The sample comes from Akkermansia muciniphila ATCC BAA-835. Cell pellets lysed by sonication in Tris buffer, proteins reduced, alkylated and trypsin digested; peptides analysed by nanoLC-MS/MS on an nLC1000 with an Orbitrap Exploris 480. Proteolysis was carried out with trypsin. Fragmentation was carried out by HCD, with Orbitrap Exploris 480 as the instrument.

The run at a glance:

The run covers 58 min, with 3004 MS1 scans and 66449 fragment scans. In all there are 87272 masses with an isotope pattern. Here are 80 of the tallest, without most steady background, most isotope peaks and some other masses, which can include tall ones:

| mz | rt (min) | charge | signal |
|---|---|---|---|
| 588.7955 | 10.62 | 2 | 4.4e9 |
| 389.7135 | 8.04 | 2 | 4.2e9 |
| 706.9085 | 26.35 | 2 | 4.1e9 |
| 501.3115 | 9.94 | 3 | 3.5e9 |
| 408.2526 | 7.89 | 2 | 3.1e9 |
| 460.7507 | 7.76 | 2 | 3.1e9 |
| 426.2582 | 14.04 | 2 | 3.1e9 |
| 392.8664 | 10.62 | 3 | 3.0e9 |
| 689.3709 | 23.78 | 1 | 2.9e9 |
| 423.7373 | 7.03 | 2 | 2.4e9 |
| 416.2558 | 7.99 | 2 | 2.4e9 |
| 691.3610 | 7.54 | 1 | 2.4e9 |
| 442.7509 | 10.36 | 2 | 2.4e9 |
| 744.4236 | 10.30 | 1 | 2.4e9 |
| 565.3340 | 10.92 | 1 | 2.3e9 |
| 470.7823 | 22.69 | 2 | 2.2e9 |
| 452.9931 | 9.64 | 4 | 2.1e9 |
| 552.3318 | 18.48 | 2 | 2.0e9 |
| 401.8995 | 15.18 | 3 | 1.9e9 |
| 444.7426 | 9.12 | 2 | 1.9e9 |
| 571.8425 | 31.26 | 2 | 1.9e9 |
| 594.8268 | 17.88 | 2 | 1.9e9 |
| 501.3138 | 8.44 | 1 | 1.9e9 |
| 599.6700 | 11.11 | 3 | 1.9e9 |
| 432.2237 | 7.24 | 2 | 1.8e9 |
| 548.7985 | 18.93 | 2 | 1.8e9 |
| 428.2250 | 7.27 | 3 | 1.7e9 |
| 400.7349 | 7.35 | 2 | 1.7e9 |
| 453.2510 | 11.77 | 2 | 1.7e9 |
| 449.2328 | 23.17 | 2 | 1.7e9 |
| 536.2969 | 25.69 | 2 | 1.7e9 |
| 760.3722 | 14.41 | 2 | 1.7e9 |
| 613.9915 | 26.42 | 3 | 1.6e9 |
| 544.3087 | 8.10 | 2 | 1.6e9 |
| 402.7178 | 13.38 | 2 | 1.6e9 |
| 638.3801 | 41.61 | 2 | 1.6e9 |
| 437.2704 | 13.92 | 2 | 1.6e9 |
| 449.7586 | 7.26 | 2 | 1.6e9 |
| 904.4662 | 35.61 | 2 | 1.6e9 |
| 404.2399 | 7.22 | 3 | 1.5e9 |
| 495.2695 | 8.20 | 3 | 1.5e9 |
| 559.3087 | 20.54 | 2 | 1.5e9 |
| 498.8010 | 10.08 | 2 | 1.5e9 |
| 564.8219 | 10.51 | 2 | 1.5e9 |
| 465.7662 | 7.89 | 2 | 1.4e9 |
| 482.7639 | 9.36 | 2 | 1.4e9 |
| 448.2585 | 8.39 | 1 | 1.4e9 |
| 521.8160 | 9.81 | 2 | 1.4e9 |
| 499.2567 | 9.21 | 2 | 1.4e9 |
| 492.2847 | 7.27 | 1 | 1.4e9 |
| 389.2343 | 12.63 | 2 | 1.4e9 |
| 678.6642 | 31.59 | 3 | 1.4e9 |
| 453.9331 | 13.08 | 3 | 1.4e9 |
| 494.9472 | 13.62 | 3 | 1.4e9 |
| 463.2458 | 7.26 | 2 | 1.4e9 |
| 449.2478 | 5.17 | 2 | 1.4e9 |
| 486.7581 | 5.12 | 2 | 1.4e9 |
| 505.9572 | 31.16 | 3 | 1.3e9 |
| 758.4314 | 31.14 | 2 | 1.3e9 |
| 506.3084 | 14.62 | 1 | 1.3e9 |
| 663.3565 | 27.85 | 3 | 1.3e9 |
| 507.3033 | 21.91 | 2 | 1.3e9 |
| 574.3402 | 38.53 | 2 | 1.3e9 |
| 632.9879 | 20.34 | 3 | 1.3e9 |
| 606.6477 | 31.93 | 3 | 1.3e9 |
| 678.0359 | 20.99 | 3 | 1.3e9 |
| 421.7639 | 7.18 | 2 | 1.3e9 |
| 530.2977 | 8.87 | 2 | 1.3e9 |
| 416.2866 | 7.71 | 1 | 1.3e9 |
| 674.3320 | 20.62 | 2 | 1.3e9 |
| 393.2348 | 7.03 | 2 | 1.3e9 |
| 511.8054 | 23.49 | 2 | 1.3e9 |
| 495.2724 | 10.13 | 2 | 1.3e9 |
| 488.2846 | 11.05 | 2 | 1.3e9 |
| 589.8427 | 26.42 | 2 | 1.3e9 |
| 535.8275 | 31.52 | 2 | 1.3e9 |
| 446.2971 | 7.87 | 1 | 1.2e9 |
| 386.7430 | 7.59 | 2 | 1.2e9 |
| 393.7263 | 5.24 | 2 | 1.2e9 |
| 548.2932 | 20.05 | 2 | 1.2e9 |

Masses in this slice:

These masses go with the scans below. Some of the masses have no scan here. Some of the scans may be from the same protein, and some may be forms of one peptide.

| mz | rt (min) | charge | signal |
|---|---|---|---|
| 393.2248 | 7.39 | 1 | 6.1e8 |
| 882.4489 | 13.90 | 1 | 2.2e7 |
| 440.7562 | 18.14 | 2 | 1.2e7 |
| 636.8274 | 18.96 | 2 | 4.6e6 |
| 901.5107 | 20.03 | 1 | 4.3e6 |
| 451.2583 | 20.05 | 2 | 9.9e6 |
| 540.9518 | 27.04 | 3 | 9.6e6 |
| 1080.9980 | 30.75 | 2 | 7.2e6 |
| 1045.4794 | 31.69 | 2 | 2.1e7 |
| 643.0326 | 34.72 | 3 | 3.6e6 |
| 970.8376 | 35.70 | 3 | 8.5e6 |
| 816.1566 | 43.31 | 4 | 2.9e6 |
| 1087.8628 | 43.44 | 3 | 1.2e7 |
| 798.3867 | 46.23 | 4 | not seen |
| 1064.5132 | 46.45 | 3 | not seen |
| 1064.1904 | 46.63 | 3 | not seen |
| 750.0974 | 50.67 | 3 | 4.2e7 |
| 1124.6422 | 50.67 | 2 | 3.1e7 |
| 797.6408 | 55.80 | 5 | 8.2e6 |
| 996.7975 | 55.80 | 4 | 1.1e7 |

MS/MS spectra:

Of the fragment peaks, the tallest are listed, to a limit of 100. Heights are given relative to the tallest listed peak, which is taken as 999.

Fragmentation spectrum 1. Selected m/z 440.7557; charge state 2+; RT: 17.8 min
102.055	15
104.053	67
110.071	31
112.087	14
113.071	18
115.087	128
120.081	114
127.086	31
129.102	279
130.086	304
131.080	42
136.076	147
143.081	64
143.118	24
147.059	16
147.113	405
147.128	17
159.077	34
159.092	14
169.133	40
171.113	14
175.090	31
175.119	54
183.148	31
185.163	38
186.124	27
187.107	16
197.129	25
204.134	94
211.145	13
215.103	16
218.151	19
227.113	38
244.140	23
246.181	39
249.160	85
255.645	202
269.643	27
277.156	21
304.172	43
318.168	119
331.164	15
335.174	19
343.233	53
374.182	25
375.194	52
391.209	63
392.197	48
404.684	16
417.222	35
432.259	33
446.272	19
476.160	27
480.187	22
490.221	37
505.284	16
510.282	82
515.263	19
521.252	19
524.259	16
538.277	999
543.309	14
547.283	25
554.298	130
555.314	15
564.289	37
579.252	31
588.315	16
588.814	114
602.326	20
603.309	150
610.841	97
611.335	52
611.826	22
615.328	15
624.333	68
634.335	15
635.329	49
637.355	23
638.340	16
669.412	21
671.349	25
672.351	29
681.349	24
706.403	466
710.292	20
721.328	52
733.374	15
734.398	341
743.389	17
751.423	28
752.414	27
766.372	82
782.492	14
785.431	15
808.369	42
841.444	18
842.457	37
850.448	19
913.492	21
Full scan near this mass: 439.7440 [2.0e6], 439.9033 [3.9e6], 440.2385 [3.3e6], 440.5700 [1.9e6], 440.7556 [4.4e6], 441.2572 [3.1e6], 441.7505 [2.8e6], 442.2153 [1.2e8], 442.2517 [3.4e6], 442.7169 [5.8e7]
Putative IDs:
1. SRFFPVK [confident, 98%]
Ion assignments: y1 (147.113); y2 (246.181); y3 (343.233); b2 (244.140); b3 (391.209); b4 (538.277); b4^2 (269.643); b5 (635.329); b5^2 (318.168); b6 (734.398); y1-18 (129.102); y1-17 (130.086); b2-17 (227.113); b3-17 (374.182); b4-17 (521.252); a4 (510.282); a6 (706.403); FFP internal (392.197); imm. R-17 (112.087); imm. F (120.081)

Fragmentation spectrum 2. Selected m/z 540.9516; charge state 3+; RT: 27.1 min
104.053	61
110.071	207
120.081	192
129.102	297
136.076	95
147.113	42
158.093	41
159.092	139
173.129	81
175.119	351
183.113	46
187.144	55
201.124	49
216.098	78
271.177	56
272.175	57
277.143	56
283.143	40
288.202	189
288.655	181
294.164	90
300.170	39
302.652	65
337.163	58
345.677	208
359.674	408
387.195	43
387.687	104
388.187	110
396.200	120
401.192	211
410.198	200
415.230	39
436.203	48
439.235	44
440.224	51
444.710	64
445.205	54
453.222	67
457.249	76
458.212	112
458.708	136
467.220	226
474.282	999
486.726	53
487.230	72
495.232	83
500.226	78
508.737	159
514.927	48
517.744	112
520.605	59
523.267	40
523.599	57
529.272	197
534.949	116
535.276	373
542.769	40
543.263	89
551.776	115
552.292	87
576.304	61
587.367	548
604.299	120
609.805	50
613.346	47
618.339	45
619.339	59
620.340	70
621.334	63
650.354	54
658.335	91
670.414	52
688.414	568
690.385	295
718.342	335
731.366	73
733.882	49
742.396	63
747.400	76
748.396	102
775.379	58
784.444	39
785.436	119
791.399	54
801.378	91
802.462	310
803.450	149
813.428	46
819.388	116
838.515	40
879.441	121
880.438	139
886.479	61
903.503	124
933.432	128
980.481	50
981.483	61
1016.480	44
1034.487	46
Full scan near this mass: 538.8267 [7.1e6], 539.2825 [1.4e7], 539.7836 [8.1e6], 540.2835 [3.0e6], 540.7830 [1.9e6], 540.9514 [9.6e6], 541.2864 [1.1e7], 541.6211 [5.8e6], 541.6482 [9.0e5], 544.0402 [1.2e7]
Putative IDs:
1. HRYFNTNTLWIR [confident, 99%]
Ion assignments: y1 (175.119); y2 (288.202); y3 (474.282); y4 (587.367); y5 (688.414); y6 (802.462); y7 (903.503); y11^2 (742.396); b2 (294.164); b4 (604.299); b4^2 (302.652); b5 (718.342); b5^2 (359.674); b6 (819.388); b6^2 (410.198); b7 (933.432); b7^2 (467.220); b8 (1034.487); b8^2 (517.744); y1-17 (158.093); y2-17 (271.177); y6-18 (784.444); y6-17 (785.436); y7-17 (886.479); y11-17^2 (733.882); b2-17 (277.143); b6-18 (801.378); b6-18^2 (401.192); b7-18^2 (458.212); b7-17^2 (458.708); b8-18^2 (508.737); a4 (576.304); a6 (791.399); precursor-18^3 (534.949); precursor-17^3 (535.276); NT internal (216.098); LW-28 internal (272.175); LW internal (300.170); imm. H (110.071); imm. F (120.081); imm. Y (136.076); imm. W (159.092)

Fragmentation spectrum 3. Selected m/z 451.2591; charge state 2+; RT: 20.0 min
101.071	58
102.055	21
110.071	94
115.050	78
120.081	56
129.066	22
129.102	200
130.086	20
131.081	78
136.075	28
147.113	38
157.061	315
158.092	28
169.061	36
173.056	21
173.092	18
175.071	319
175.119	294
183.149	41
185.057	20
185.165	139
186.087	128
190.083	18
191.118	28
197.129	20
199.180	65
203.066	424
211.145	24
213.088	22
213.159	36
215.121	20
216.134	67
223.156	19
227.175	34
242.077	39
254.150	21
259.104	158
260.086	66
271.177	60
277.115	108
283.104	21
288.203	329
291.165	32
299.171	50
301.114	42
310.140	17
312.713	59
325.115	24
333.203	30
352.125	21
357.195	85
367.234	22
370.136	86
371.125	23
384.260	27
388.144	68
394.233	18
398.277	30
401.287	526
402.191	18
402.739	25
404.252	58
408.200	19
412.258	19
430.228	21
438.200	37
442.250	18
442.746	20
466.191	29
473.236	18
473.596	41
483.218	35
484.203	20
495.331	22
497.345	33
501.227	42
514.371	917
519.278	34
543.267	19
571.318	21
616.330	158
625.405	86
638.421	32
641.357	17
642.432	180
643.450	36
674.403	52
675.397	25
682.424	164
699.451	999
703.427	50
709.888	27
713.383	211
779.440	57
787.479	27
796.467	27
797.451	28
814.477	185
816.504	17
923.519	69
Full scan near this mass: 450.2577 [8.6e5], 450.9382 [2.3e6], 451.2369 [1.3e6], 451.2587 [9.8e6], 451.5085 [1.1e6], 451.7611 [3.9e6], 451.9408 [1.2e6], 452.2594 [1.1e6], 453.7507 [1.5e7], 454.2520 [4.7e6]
Putative IDs:
1. SDGQLILR [confident, 99%]
Ion assignments: y1 (175.119); y2 (288.203); y3 (401.287); y4 (514.371); y5 (642.432); y6 (699.451); y7 (814.477); b2 (203.066); b3 (260.086); b4 (388.144); b5 (501.227); y1-17 (158.092); y2-17 (271.177); y3-17 (384.260); y4-17 (497.345); y5-17 (625.405); y6-17 (682.424); y7-18 (796.467); y7-17 (797.451); b2-18 (185.057); b3-18 (242.077); b4-18 (370.136); b5-18 (483.218); b5-17 (484.203); a2 (175.071); a5 (473.236); precursor-18^2 (442.250); precursor-17^2 (442.746); DG internal (173.056); GQ internal (186.087); LI-28 internal (199.180); LI internal (227.175); GQL internal (299.171); DGQ internal (301.114); GQLI internal (412.258); imm. Q (101.071)
Likely also present: LVSKPLPPDLGSK/3 at m/z 450.94, with y1 (147.113); b2 (213.159); y3 (291.165); y4 (404.252); y5 (519.278); y6 (616.330); b6 (638.421); y7 (713.383); y9 (923.519)

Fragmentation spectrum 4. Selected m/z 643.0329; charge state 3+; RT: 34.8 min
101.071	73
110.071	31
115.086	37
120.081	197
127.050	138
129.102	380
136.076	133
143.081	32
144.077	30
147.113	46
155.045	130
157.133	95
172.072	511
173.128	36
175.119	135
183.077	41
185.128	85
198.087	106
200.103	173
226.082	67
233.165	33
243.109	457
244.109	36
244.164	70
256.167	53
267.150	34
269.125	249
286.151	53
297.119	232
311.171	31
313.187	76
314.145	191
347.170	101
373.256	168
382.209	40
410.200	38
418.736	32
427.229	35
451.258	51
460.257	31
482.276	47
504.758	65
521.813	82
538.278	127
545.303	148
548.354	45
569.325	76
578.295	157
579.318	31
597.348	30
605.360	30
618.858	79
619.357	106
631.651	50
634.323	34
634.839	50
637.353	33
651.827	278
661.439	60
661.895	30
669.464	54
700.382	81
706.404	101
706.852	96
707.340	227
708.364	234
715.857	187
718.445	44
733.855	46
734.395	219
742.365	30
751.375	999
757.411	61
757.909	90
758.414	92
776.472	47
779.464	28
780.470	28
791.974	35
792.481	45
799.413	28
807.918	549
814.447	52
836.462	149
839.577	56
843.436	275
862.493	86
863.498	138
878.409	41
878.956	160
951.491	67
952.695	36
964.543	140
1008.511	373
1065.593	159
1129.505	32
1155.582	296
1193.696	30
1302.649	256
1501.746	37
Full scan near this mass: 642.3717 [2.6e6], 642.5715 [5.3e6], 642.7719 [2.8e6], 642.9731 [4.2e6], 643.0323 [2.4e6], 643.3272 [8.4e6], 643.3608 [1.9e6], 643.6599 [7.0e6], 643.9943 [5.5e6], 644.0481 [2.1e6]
Against scan 1, this peptide measures about 1046.58 Da heavier. Shared peaks include that scan's b4 and b6. Moved by the same mass: scan 1's y1 to 1193.696 (y10 here).
Putative IDs:
1. SRFFPVKTTSDLFLLR [probable, 90%]
Ion assignments: y1 (175.119); y4 (548.354); y5 (661.439); y6 (776.472); y7 (863.498); y8 (964.543); y9 (1065.593); y10 (1193.696); y10^2 (597.348); b4 (538.278); b6 (734.395); b7 (862.493); b8^2 (482.276); a6 (706.404); precursor-17^3 (637.353); imm. F (120.081)
Likely also present: GNAAIAQFFGDKYGDVVR/3 at m/z 643.33, with b2 (172.072); b3 (243.109); b4 (314.145); y3 (373.256); b5 (427.229); y5 (545.303); y6 (708.364); y7 (836.462); y8 (951.491); y9 (1008.511); y10 (1155.582); y11 (1302.649); y13 (1501.746)

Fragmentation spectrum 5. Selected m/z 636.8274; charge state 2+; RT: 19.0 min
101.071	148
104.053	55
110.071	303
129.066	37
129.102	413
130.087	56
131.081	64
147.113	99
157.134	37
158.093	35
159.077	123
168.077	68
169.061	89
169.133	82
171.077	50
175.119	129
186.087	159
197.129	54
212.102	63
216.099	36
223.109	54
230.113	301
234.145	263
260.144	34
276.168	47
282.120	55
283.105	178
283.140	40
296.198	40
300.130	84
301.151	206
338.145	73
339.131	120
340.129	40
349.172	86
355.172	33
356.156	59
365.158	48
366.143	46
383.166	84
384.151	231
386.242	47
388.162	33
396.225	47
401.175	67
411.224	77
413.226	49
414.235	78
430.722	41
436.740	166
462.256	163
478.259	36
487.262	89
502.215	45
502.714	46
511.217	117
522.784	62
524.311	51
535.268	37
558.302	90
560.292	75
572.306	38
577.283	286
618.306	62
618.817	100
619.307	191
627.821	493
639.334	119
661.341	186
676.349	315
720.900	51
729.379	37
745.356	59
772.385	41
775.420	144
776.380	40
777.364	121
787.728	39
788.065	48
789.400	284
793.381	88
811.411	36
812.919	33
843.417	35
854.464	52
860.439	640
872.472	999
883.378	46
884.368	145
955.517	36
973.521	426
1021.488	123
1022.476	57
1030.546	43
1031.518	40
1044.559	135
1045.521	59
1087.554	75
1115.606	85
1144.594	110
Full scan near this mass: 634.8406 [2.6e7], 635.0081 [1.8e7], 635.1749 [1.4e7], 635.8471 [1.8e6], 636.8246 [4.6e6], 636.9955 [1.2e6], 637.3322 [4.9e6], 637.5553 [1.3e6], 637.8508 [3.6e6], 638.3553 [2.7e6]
Putative IDs:
1. QGNTPVVDLDSK [confident, 99%]
Ion assignments: y1 (147.113); y2 (234.145); y3 (349.172); y4 (462.256); y5 (577.283); y6 (676.349); y7 (775.420); y8 (872.472); y8^2 (436.740); y9 (973.521); y9^2 (487.262); y10 (1087.554); y11 (1144.594); b2 (186.087); b3 (300.130); b4 (401.175); y1-18 (129.102); y1-17 (130.087); y8-18 (854.464); y9-18 (955.517); y9-18^2 (478.259); b2-18 (168.077); b2-17 (169.061); b3-18 (282.120); b3-17 (283.105); b4-18 (383.166); b4-17 (384.151); b8-18 (793.381); b10-18 (1021.488); b10-17 (1022.476); a1 (101.071); a2 (158.093); precursor-18^2 (627.821); PV-28 internal (169.133); PV internal (197.129); NT internal (216.099); PVV internal (296.198); PVVD internal (411.224); PVVDL internal (524.311); PVVDLD internal (639.334)

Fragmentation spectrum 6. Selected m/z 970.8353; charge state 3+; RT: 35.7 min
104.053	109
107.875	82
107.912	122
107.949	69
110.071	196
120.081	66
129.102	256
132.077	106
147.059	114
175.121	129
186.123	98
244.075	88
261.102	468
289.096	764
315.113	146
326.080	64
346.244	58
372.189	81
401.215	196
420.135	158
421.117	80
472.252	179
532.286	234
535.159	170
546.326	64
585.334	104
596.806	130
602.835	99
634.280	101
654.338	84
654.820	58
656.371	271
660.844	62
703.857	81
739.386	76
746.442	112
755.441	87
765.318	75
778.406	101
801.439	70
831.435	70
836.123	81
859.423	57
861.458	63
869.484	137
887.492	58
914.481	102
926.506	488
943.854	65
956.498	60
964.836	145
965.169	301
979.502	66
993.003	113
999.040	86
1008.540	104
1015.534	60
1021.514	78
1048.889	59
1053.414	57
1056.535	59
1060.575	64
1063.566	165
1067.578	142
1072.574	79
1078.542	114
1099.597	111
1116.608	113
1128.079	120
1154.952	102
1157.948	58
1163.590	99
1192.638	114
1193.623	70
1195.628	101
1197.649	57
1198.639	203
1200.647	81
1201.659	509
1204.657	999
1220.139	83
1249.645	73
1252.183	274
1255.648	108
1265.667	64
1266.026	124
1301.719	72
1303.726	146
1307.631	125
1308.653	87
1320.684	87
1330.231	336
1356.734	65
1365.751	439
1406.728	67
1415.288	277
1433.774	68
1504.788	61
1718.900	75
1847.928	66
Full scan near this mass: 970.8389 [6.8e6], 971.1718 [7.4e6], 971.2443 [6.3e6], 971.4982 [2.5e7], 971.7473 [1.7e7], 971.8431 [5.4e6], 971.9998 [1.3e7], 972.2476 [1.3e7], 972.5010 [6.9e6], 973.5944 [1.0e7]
Putative IDs:
1. TTSDLFLLRSDAIAVDEHGNVALAPER [confident, 99%]
Ion assignments: y1 (175.121); y3 (401.215); y4 (472.252); y5 (585.334); y6 (656.371); y7 (755.441); y8 (869.484); y9 (926.506); y10 (1063.566); y10^2 (532.286); y11^2 (596.806); y12 (1307.631); y13^2 (703.857); y16^2 (831.435); b7 (778.406); b11 (1249.645); b12 (1320.684); b12^2 (660.844); b13 (1433.774); b16 (1718.900); b17 (1847.928); b18^2 (993.003); b19^2 (1021.514); b20^2 (1078.542); b21^2 (1128.079); b22^2 (1163.590); b23^2 (1220.139); b24^2 (1255.648); b10-18 (1116.608); precursor-18^3 (964.836); precursor-17^3 (965.169); imm. H (110.071); imm. F (120.081)

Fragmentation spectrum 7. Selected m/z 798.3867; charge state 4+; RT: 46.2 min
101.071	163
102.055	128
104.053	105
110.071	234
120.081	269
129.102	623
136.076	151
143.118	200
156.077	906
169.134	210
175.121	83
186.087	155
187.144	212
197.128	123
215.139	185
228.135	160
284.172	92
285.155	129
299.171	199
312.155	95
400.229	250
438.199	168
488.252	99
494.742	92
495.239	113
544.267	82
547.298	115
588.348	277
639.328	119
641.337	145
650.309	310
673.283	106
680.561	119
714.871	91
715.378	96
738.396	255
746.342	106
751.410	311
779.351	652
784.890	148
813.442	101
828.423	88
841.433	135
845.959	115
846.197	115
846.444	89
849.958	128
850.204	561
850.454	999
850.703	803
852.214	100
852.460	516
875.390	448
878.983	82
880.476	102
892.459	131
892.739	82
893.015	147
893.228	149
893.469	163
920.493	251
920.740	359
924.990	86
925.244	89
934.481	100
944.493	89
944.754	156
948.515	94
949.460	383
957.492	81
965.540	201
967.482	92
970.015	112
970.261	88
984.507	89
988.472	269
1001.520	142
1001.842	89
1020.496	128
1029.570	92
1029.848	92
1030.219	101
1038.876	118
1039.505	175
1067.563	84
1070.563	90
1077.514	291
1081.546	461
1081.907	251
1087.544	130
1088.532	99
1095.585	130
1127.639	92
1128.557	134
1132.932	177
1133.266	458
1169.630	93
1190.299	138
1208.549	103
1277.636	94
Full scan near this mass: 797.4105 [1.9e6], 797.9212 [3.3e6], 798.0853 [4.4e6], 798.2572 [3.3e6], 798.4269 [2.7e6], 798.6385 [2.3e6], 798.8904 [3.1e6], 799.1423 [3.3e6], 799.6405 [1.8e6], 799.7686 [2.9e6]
Putative IDs:
1. TLNPRDPESAPVYQLETAMGAGIECFPGAR [probable, 90%]
Ion assignments: y1 (175.121); y4 (400.229); y5 (547.298); y6 (650.309); y7 (779.351); y9 (949.460); y10 (1020.496); y11 (1077.514); y12 (1208.549); b2 (215.139); b12 (1277.636); b12^2 (639.328); b14^2 (784.890); b15^2 (841.433); y15-18^2 (746.342); b2-18 (197.128); b3-17 (312.155); a2 (187.144); GAG internal (186.087); GAGI internal (299.171); PVYQ internal (488.252); imm. Q (101.071); imm. E (102.055); imm. M (104.053); imm. F (120.081); imm. Y (136.076)

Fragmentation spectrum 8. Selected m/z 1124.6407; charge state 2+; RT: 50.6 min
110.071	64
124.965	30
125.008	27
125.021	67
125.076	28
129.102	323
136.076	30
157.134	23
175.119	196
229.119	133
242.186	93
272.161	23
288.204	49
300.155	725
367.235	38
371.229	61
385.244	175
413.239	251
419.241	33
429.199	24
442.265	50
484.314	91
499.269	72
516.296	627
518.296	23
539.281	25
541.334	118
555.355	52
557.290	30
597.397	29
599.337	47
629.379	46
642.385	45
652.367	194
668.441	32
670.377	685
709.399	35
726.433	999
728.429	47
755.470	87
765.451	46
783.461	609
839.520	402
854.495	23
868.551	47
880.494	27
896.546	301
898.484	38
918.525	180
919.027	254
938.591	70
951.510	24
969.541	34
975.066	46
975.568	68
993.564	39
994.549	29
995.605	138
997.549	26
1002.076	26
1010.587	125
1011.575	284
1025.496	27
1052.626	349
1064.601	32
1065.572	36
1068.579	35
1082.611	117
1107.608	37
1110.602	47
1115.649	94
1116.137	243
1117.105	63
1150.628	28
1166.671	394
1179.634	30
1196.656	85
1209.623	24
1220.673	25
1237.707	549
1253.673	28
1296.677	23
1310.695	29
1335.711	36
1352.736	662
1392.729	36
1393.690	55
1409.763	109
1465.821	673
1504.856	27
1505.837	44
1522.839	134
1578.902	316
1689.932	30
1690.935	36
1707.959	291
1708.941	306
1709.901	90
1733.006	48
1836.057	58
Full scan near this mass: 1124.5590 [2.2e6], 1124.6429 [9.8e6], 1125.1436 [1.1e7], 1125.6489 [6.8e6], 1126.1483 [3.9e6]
Putative IDs:
1. LDALKEILDANGGVLPLPMIR [confident, 99%]
Ion assignments: y1 (175.119); y2 (288.204); y3 (419.241); y4 (516.296); y5 (629.379); y6 (726.433); y7 (839.520); y8 (938.591); y9 (995.605); y10 (1052.626); y11 (1166.671); y12 (1237.707); y13 (1352.736); y14 (1465.821); y15 (1578.902); y16 (1707.959); y17 (1836.057); y17^2 (918.525); y18^2 (975.066); y19^2 (1010.587); b2 (229.119); b3 (300.155); b4 (413.239); b5 (541.334); b6 (670.377); b7 (783.461); b8 (896.546); b9 (1011.575); b10 (1082.611); b11 (1196.656); b12 (1253.673); b13 (1310.695); b14 (1409.763); b15 (1522.839); y4-17 (499.269); y12-17 (1220.673); y13-17 (1335.711); y16-18 (1689.932); y19-17^2 (1002.076); b6-18 (652.367); b7-18 (765.451); b9-18 (993.564); b9-17 (994.549); b10-18 (1064.601); b11-17 (1179.634); b14-17 (1392.729); a3 (272.161); a4 (385.244); a6 (642.385); a7 (755.470); a8 (868.551); precursor-17^2 (1116.137); LK internal (242.186); GVLP internal (367.235); LKE internal (371.229); ALKE internal (442.265); LKEI internal (484.314); y17^2 isotope (919.027); y18^2 isotope (975.568); y16-18 isotope (1690.935)

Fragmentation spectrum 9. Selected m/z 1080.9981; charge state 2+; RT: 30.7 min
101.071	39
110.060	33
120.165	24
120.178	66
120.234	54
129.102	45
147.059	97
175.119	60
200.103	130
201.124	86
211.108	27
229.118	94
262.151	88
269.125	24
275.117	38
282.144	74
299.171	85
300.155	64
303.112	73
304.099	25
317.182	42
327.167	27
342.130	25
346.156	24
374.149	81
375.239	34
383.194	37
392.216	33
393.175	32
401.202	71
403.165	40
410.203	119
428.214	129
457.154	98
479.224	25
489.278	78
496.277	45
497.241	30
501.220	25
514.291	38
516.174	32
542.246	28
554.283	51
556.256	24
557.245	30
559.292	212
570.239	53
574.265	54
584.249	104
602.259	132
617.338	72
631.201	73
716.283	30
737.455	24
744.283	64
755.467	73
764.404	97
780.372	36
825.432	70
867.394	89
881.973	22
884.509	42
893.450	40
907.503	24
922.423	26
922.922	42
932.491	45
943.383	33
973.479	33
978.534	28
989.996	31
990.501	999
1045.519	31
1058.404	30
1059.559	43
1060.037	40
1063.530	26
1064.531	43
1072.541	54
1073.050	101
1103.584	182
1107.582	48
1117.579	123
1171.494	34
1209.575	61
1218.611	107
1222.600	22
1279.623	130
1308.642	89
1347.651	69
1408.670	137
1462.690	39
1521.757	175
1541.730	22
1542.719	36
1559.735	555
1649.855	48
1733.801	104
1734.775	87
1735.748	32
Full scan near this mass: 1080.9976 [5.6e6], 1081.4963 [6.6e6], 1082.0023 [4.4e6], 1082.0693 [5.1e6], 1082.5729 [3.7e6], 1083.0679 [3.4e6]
Putative IDs:
1. EVAQC(pam)PDEDIPEFQNISR [probable, 90%]
Ion assignments: y1 (175.119); y2 (262.151); y3 (375.239); y4 (489.278); y5 (617.338); y6 (764.404); y7 (893.450); y8 (990.501); y9 (1103.584); y10 (1218.611); y11 (1347.651); y12 (1462.690); y13 (1559.735); y13^2 (780.372); y14^2 (867.394); b2 (229.118); b3 (300.155); b4 (428.214); b5 (602.259); b8 (943.383); b9 (1058.404); b10 (1171.494); y8-17 (973.479); y13-18 (1541.730); y13-17 (1542.719); y15-18^2 (922.423); b2-18 (211.108); b3-18 (282.144); b4-18 (410.203); b5-18 (584.249); a2 (201.124); a5 (574.265); AQ internal (200.103); QC(pam)-28 internal (275.117); VAQ internal (299.171); QC(pam) internal (303.112); PDE internal (342.130); AQC(pam) internal (374.149); PDED internal (457.154); C(pam)PDE internal (516.174); PDEDI internal (570.239); imm. Q (101.071); y15-18^2 isotope (922.922)

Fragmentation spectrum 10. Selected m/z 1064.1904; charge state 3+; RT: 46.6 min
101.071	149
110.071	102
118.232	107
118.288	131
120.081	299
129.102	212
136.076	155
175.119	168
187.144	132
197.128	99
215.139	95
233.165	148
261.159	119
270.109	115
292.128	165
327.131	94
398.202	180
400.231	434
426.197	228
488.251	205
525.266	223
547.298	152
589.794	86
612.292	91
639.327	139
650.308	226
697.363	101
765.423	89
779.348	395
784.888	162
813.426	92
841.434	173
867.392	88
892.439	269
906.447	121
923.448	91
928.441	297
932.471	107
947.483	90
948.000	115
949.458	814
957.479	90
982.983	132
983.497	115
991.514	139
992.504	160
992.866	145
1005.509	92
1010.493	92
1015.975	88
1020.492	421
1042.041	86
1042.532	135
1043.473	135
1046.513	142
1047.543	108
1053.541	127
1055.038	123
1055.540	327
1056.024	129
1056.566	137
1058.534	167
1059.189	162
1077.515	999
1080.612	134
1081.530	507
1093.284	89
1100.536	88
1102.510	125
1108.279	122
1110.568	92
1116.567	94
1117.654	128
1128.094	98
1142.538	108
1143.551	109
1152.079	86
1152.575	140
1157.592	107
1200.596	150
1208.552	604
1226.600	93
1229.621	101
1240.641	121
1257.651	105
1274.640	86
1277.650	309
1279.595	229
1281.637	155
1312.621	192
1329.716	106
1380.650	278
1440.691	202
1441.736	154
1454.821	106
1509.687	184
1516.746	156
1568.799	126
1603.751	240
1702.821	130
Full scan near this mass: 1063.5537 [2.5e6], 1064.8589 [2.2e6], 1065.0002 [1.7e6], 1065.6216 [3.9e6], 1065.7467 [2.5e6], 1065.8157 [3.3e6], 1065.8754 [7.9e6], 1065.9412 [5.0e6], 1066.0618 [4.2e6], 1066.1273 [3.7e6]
The same neutral mass as scan 7, in a different charge state and at about the same time. Recurring here: that scan's y4, y5, y6, y7, y9, y10, y11 and y12.
Putative IDs:
1. TLNPRDPESAPVYQLETAMGAGIECFPGAR [probable, 90%]
Ion assignments: y1 (175.119); y4 (400.231); y5 (547.298); y6 (650.308); y7 (779.348); y8 (892.439); y9 (949.458); y10 (1020.492); y11 (1077.515); y12 (1208.552); y13 (1279.595); y14 (1380.650); y15 (1509.687); b2 (215.139); b6 (697.363); b8 (923.448); b9 (1010.493); b10 (1081.530); b11^2 (589.794); b12 (1277.650); b12^2 (639.327); b14^2 (784.888); b15^2 (841.434); y20-18^2 (1046.513); b2-18 (197.128); b17-18^2 (947.483); b18-18^2 (982.983); a2 (187.144); YQ internal (292.128); PVYQ internal (488.251); imm. Q (101.071); imm. F (120.081); imm. Y (136.076)

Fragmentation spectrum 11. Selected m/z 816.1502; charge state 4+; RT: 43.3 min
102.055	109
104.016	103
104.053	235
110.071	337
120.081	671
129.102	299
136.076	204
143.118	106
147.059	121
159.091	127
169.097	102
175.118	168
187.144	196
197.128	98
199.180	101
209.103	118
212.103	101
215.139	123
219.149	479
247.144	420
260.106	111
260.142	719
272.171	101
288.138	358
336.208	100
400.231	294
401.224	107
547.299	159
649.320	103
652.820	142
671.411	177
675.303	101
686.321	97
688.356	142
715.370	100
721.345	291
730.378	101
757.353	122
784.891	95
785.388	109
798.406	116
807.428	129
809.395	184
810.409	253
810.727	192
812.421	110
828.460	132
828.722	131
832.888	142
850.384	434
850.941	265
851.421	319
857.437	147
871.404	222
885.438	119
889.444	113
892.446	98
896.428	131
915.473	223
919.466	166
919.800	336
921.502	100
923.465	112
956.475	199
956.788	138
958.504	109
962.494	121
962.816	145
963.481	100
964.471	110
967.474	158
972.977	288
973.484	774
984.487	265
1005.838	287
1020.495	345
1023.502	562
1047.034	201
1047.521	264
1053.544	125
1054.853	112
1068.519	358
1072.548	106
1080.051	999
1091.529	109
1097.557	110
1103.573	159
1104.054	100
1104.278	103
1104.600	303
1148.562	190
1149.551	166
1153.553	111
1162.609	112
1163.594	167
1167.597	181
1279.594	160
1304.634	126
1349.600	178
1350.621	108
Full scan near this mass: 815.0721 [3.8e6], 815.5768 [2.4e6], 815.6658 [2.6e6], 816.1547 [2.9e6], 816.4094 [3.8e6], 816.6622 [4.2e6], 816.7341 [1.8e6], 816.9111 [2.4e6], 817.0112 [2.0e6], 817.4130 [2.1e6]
Putative IDs:
1. TLNPRDPESAPVYQLETAMGAGIEC(pam)FPGAR [possible, 40%]
Ion assignments: y1 (175.118); y4 (400.231); y5 (547.299); y6 (721.345); y7 (850.384); y8 (963.481); y9 (1020.495); y10 (1091.529); y11 (1148.562); y12 (1279.594); y13 (1350.621); b2 (215.139); b8 (923.465); b14^2 (784.891); b17^2 (956.475); b2-18 (197.128); a2 (187.144); AMG internal (260.106); PVYQLE internal (730.378); imm. E (102.055); imm. M (104.053); imm. F (120.081); imm. Y (136.076); b14^2 isotope (785.388)

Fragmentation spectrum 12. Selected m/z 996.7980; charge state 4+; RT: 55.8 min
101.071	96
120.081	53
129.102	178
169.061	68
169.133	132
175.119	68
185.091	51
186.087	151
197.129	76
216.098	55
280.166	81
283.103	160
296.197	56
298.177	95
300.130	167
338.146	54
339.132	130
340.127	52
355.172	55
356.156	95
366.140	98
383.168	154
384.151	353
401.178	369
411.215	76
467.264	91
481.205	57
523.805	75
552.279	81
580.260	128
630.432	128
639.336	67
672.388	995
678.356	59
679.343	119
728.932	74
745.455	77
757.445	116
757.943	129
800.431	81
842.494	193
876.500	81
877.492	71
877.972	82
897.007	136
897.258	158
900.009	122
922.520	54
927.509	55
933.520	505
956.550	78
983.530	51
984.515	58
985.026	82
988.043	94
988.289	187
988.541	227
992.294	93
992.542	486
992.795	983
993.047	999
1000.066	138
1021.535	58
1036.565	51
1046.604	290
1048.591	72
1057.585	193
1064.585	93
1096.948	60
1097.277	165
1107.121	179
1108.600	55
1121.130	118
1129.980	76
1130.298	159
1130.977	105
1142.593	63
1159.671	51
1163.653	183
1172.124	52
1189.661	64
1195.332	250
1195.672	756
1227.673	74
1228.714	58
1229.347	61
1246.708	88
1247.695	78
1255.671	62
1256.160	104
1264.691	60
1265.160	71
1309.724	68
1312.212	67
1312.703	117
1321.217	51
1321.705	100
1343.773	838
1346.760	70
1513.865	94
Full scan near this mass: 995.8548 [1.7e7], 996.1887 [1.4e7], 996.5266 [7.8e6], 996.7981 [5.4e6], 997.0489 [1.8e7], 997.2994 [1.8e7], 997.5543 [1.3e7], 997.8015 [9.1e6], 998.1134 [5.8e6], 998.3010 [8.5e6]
Against scan 5, the neutral mass is about 2711.52 Da heavier. Shared peaks include scan 5's b2, b3 and b4.
Putative IDs:
1. QGNTPVVDLDSKLYKLVDSLDGLGLPSLIGMDKLTLR [confident, 99%]
Ion assignments: y1 (175.119); y5 (630.432); y6 (745.455); y7 (876.500); y8 (933.520); y8^2 (467.264); y9 (1046.604); y9^2 (523.805); y10 (1159.671); y11 (1246.708); y12 (1343.773); y12^2 (672.388); y13^2 (728.932); y14 (1513.865); y14^2 (757.445); y16^2 (842.494); y17^2 (900.009); y18^2 (956.550); y19^2 (1000.066); y20^2 (1057.585); y21^2 (1107.121); y22^2 (1163.653); y30^3 (1096.948); y31^3 (1129.980); y33^3 (1195.332); b2 (186.087); b3 (300.130); b4 (401.178); b25^2 (1321.217); y11-18 (1228.714); b2-17 (169.061); b3-17 (283.103); b4-18 (383.168); b4-17 (384.151); b5-17 (481.205); b7-18 (678.356); b7-17 (679.343); b16-17^2 (877.972); b17-17^2 (927.509); b18-18^2 (984.515); b18-17^2 (985.026); b21-17^2 (1142.593); b24-18^2 (1255.671); b24-17^2 (1256.160); b25-18^2 (1312.212); b25-17^2 (1312.703); a1 (101.071); precursor-18^4 (992.294); precursor-17^4 (992.542); PV-28 internal (169.133); PS internal (185.091); PV internal (197.129); NT internal (216.098); TPV-18 internal (280.166); PVV internal (296.197); TPV internal (298.177); PVVDLD internal (639.336); y14^2 isotope (757.943); precursor-17^4 isotope (992.795); precursor-17^4 2nd isotope (993.047); y30^3 isotope (1097.277); y33^3 isotope (1195.672)

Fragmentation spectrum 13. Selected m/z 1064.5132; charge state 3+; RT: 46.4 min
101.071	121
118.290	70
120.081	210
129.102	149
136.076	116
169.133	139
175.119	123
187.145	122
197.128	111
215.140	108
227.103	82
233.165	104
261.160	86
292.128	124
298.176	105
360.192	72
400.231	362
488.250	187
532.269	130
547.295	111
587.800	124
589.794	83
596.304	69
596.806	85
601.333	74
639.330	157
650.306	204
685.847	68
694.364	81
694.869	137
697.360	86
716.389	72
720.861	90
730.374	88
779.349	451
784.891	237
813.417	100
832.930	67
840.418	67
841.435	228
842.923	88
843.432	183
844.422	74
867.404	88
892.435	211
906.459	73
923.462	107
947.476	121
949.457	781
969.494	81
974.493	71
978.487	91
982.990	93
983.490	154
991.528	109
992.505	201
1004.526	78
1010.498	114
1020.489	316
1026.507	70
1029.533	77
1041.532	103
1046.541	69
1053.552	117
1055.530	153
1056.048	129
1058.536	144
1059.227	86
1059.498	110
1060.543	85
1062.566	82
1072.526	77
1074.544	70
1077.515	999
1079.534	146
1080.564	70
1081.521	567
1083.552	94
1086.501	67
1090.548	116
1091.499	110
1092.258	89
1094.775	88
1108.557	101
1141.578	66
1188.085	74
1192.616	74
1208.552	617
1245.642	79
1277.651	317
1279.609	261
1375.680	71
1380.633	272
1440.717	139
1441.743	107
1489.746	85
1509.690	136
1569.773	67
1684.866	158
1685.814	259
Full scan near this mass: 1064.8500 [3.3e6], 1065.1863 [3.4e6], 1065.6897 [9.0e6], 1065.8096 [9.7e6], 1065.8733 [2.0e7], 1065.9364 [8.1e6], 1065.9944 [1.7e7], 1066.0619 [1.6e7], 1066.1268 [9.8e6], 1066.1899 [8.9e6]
Putative IDs:
1. TLNPRDPESAPVYQLETAMGAGIECFPGAR with an M+1 precursor [probable, 85%]
Ion assignments: y1 (175.119); y4 (400.231); y5 (547.295); y6 (650.306); y7 (779.349); y8 (892.435); y9 (949.457); y10 (1020.489); y11 (1077.515); y12 (1208.552); y13 (1279.609); y14 (1380.633); y15 (1509.690); b2 (215.140); b6 (697.360); b8 (923.462); b9 (1010.498); b10 (1081.521); b11^2 (589.794); b12 (1277.651); b12^2 (639.330); b13 (1440.717); b13^2 (720.861); b14^2 (784.891); b15^2 (841.435); y11-18 (1059.498); y17-17^2 (867.404); b2-18 (197.128); b10-18^2 (532.269); b15-17^2 (832.930); b17-18^2 (947.476); b18-18^2 (982.990); b18-17^2 (983.490); a2 (187.145); PE internal (227.103); YQ internal (292.128); PVY internal (360.192); PVYQ internal (488.250); PVYQL internal (601.333); PVYQLE internal (730.374); imm. Q (101.071); imm. F (120.081); imm. Y (136.076)

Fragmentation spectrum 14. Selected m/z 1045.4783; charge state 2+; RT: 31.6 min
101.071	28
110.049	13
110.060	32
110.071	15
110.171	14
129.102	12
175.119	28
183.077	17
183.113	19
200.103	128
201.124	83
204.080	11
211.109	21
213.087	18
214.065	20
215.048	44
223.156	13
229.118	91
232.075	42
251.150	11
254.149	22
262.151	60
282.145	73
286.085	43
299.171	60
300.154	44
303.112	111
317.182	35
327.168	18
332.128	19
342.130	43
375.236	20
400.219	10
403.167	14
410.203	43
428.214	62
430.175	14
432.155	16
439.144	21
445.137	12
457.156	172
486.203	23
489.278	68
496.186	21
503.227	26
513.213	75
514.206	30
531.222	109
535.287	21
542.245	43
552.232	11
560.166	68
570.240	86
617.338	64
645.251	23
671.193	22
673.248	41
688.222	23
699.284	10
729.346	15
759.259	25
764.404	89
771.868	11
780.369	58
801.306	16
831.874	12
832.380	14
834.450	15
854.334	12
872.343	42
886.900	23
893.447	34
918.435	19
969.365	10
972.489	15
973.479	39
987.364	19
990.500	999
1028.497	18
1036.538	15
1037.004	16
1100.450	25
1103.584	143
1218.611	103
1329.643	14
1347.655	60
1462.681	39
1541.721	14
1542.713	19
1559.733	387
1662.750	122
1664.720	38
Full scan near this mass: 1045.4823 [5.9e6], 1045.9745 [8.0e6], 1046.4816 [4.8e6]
Against scan 9, this peptide measures about 71.04 Da lighter. The peaks in common include that scan's y7, y8, y9, y10, y11, y12, y13 and y13^2. Shifted by that mass, divided by the ion's charge: that scan's b5 to 531.222, b8 to 872.343, b9 to 987.364, b10 to 1100.450, y14^2 to 831.874.
Putative IDs:
1. EVAQCPDEDIPEFQNISR [confident, 99%]
Ion assignments: y1 (175.119); y2 (262.151); y3 (375.236); y4 (489.278); y5 (617.338); y6 (764.404); y7 (893.447); y8 (990.500); y9 (1103.584); y10 (1218.611); y11 (1347.655); y12 (1462.681); y13 (1559.733); y13^2 (780.369); y14 (1662.750); y14^2 (831.874); b2 (229.118); b3 (300.154); b4 (428.214); b5 (531.222); b8 (872.343); b9 (987.364); b10 (1100.450); y8-18 (972.489); y8-17 (973.479); y11-18 (1329.643); y13-18 (1541.721); y13-17 (1542.713); y15-18^2 (886.900); b2-18 (211.109); b3-18 (282.145); b4-18 (410.203); b5-18 (513.213); b8-18 (854.334); b9-18 (969.365); a2 (201.124); a4 (400.219); a5 (503.227); AQ internal (200.103); QC-28 internal (204.080); PD internal (213.087); QC internal (232.075); VAQ internal (299.171); AQC internal (303.112); PDE internal (342.130); CPDE internal (445.137); PDED internal (457.156); PDEDI internal (570.240); imm. Q (101.071); y14^2 isotope (832.380)

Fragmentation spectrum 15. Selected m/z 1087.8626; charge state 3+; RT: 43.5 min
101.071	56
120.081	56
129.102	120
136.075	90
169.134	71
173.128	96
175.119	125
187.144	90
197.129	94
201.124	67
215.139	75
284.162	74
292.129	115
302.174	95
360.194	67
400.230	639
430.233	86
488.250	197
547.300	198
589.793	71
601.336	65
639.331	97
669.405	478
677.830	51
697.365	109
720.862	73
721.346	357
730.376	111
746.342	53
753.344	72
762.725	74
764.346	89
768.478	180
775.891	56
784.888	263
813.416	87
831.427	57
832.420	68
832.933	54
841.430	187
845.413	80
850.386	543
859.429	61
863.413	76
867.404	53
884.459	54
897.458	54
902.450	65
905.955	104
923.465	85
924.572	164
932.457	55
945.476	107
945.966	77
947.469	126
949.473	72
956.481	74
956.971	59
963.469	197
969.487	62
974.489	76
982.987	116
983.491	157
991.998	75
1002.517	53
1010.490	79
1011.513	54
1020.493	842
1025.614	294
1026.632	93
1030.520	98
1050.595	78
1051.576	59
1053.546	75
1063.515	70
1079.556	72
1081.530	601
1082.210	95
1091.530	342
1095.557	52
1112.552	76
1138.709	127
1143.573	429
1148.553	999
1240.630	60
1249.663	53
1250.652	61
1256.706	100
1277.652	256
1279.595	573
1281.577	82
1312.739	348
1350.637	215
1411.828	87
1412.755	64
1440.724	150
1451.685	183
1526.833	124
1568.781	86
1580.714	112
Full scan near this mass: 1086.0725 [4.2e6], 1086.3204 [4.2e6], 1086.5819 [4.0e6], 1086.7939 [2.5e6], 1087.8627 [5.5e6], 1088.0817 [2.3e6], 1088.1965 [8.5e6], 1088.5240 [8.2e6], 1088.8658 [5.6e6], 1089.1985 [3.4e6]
Against scan 10, this peptide measures about 71.02 Da heavier. Recurring here: scan 10's b11^2, b12, b12^2, b14^2, b15^2, y1, y4 and y5. Shifted by that mass: that scan's y8 to 963.469, y9 to 1020.493, y10 to 1091.530, y11 to 1148.553, y12 to 1279.595.
Putative IDs:
1. TLNPRDPESAPVYQLETAMGAGIEC(pam)FPGAR [probable, 90%]
Ion assignments: y1 (175.119); y4 (400.230); y5 (547.300); y6 (721.346); y7 (850.386); y8 (963.469); y9 (1020.493); y10 (1091.530); y11 (1148.553); y12 (1279.595); y13 (1350.637); y14 (1451.685); y15 (1580.714); b2 (215.139); b6 (697.365); b8 (923.465); b9 (1010.490); b10 (1081.530); b11^2 (589.793); b12 (1277.652); b12^2 (639.331); b13 (1440.724); b13^2 (720.862); b14 (1568.781); b14^2 (784.888); b15^2 (841.430); b16^2 (905.955); b17^2 (956.481); b18^2 (991.998); y8-18 (945.476); b2-18 (197.129); b10-18 (1063.515); b14-18^2 (775.891); b15-18^2 (832.420); b17-18^2 (947.469); b18-18^2 (982.987); b18-17^2 (983.491); b21-18^2 (1112.552); a2 (187.144); a12 (1249.663); YQ internal (292.129); PVY internal (360.194); PVYQ internal (488.250); PVYQL internal (601.336); PVYQLE internal (730.376); imm. Q (101.071); imm. F (120.081); imm. Y (136.075)

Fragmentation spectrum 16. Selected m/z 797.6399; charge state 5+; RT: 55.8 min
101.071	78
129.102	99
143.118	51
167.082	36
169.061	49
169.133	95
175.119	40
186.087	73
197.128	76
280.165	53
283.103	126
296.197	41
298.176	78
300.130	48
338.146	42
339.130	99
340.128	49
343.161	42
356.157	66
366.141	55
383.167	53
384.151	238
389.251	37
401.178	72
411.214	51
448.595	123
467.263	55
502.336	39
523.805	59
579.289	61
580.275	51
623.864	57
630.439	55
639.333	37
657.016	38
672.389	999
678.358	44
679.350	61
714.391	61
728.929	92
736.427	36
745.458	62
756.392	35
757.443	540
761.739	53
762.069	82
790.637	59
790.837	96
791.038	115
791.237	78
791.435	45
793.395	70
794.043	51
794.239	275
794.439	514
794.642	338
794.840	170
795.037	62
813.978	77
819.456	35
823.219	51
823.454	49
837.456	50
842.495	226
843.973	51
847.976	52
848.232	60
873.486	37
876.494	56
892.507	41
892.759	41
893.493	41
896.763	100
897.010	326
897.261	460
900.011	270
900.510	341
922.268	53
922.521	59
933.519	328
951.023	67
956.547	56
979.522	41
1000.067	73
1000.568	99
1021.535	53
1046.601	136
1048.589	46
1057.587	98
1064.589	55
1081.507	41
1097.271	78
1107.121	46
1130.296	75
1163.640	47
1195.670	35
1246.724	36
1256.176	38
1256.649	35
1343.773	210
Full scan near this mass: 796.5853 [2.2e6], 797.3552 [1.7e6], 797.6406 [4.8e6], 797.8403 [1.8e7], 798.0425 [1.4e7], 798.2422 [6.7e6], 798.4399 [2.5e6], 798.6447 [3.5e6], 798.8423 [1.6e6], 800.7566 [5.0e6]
The same neutral mass as scan 12, in a different charge state and at about the same time. The peaks in common include scan 12's y13^2, y14^2, y16^2, y17^2, y18^2, y19^2, y20^2 and y21^2.
Putative IDs:
1. QGNTPVVDLDSKLYKLVDSLDGLGLPSLIGMDKLTLR [confident, 99%]
Ion assignments: y1 (175.119); y3 (389.251); y4 (502.336); y6 (745.458); y7 (876.494); y8 (933.519); y8^2 (467.263); y9 (1046.601); y9^2 (523.805); y11 (1246.724); y11^2 (623.864); y12 (1343.773); y12^2 (672.389); y12^3 (448.595); y13^2 (728.929); y14^2 (757.443); y15^2 (813.978); y16^2 (842.495); y17^2 (900.011); y18^2 (956.547); y19^2 (1000.067); y20^2 (1057.587); y21^2 (1107.121); b2 (186.087); b3 (300.130); b4 (401.178); b2-17 (169.061); b3-17 (283.103); b4-18 (383.167); b4-17 (384.151); b6-18 (579.289); b6-17 (580.275); b7-18 (678.358); a1 (101.071); precursor-18^5 (794.043); precursor-17^5 (794.239); PV-28 internal (169.133); PV internal (197.128); TPV-18 internal (280.165); PVV internal (296.197); TPV internal (298.176); DGLG internal (343.161); PVVDLD internal (639.333); precursor-17^5 isotope (794.439); precursor-17^5 2nd isotope (794.642); precursor-17^5 3rd isotope (794.840); y17^2 isotope (900.510); y19^2 isotope (1000.568)

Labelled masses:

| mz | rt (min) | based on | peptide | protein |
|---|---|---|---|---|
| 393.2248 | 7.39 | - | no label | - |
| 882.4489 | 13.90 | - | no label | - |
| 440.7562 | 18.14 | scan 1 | SRFFPVK | UTP--glucose-1-phosphate uridylyltransferase (B2UMK3) |
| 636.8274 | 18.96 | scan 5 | QGNTPVVDLDSK | UTP--glucose-1-phosphate uridylyltransferase (B2UMK3) |
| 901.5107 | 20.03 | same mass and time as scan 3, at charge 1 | SDGQLILR | UTP--glucose-1-phosphate uridylyltransferase (B2UMK3) |
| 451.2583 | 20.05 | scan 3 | SDGQLILR | UTP--glucose-1-phosphate uridylyltransferase (B2UMK3) |
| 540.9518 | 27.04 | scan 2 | HRYFNTNTLWIR | UTP--glucose-1-phosphate uridylyltransferase (B2UMK3) |
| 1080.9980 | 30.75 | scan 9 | EVAQC(pam)PDEDIPEFQNISR | UTP--glucose-1-phosphate uridylyltransferase (B2UMK3) |
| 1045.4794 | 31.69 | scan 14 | EVAQCPDEDIPEFQNISR | UTP--glucose-1-phosphate uridylyltransferase (B2UMK3) |
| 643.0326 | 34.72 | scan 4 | SRFFPVKTTSDLFLLR | UTP--glucose-1-phosphate uridylyltransferase (B2UMK3) |
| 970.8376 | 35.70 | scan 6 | TTSDLFLLRSDAIAVDEHGNVALAPER | UTP--glucose-1-phosphate uridylyltransferase (B2UMK3) |
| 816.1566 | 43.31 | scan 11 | TLNPRDPESAPVYQLETAMGAGIEC(pam)FPGAR (only a guess) | UTP--glucose-1-phosphate uridylyltransferase (B2UMK3), if the peptide is right |
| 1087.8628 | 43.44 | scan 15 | TLNPRDPESAPVYQLETAMGAGIEC(pam)FPGAR | UTP--glucose-1-phosphate uridylyltransferase (B2UMK3) |
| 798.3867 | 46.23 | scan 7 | TLNPRDPESAPVYQLETAMGAGIECFPGAR | UTP--glucose-1-phosphate uridylyltransferase (B2UMK3) |
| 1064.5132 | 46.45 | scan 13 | TLNPRDPESAPVYQLETAMGAGIECFPGAR with an M+1 precursor | UTP--glucose-1-phosphate uridylyltransferase (B2UMK3) |
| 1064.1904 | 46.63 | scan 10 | TLNPRDPESAPVYQLETAMGAGIECFPGAR | UTP--glucose-1-phosphate uridylyltransferase (B2UMK3) |
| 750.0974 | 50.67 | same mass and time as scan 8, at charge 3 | LDALKEILDANGGVLPLPMIR | UTP--glucose-1-phosphate uridylyltransferase (B2UMK3) |
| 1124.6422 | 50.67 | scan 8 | LDALKEILDANGGVLPLPMIR | UTP--glucose-1-phosphate uridylyltransferase (B2UMK3) |
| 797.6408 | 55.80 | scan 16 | QGNTPVVDLDSKLYKLVDSLDGLGLPSLIGMDKLTLR | UTP--glucose-1-phosphate uridylyltransferase (B2UMK3) |
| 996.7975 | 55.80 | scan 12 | QGNTPVVDLDSKLYKLVDSLDGLGLPSLIGMDKLTLR | UTP--glucose-1-phosphate uridylyltransferase (B2UMK3) |

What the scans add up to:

- Scans 1, 2, 3, 4, 5, 6, 7, 8, 9, 10, 12, 13, 14, 15 and 16: 10 peptides of UTP--glucose-1-phosphate uridylyltransferase (Amuc_1741, B2UMK3). These scans cover residues 258-316, 320-349 and 356-426 of its 461 residues. Scan 11 may belong here too.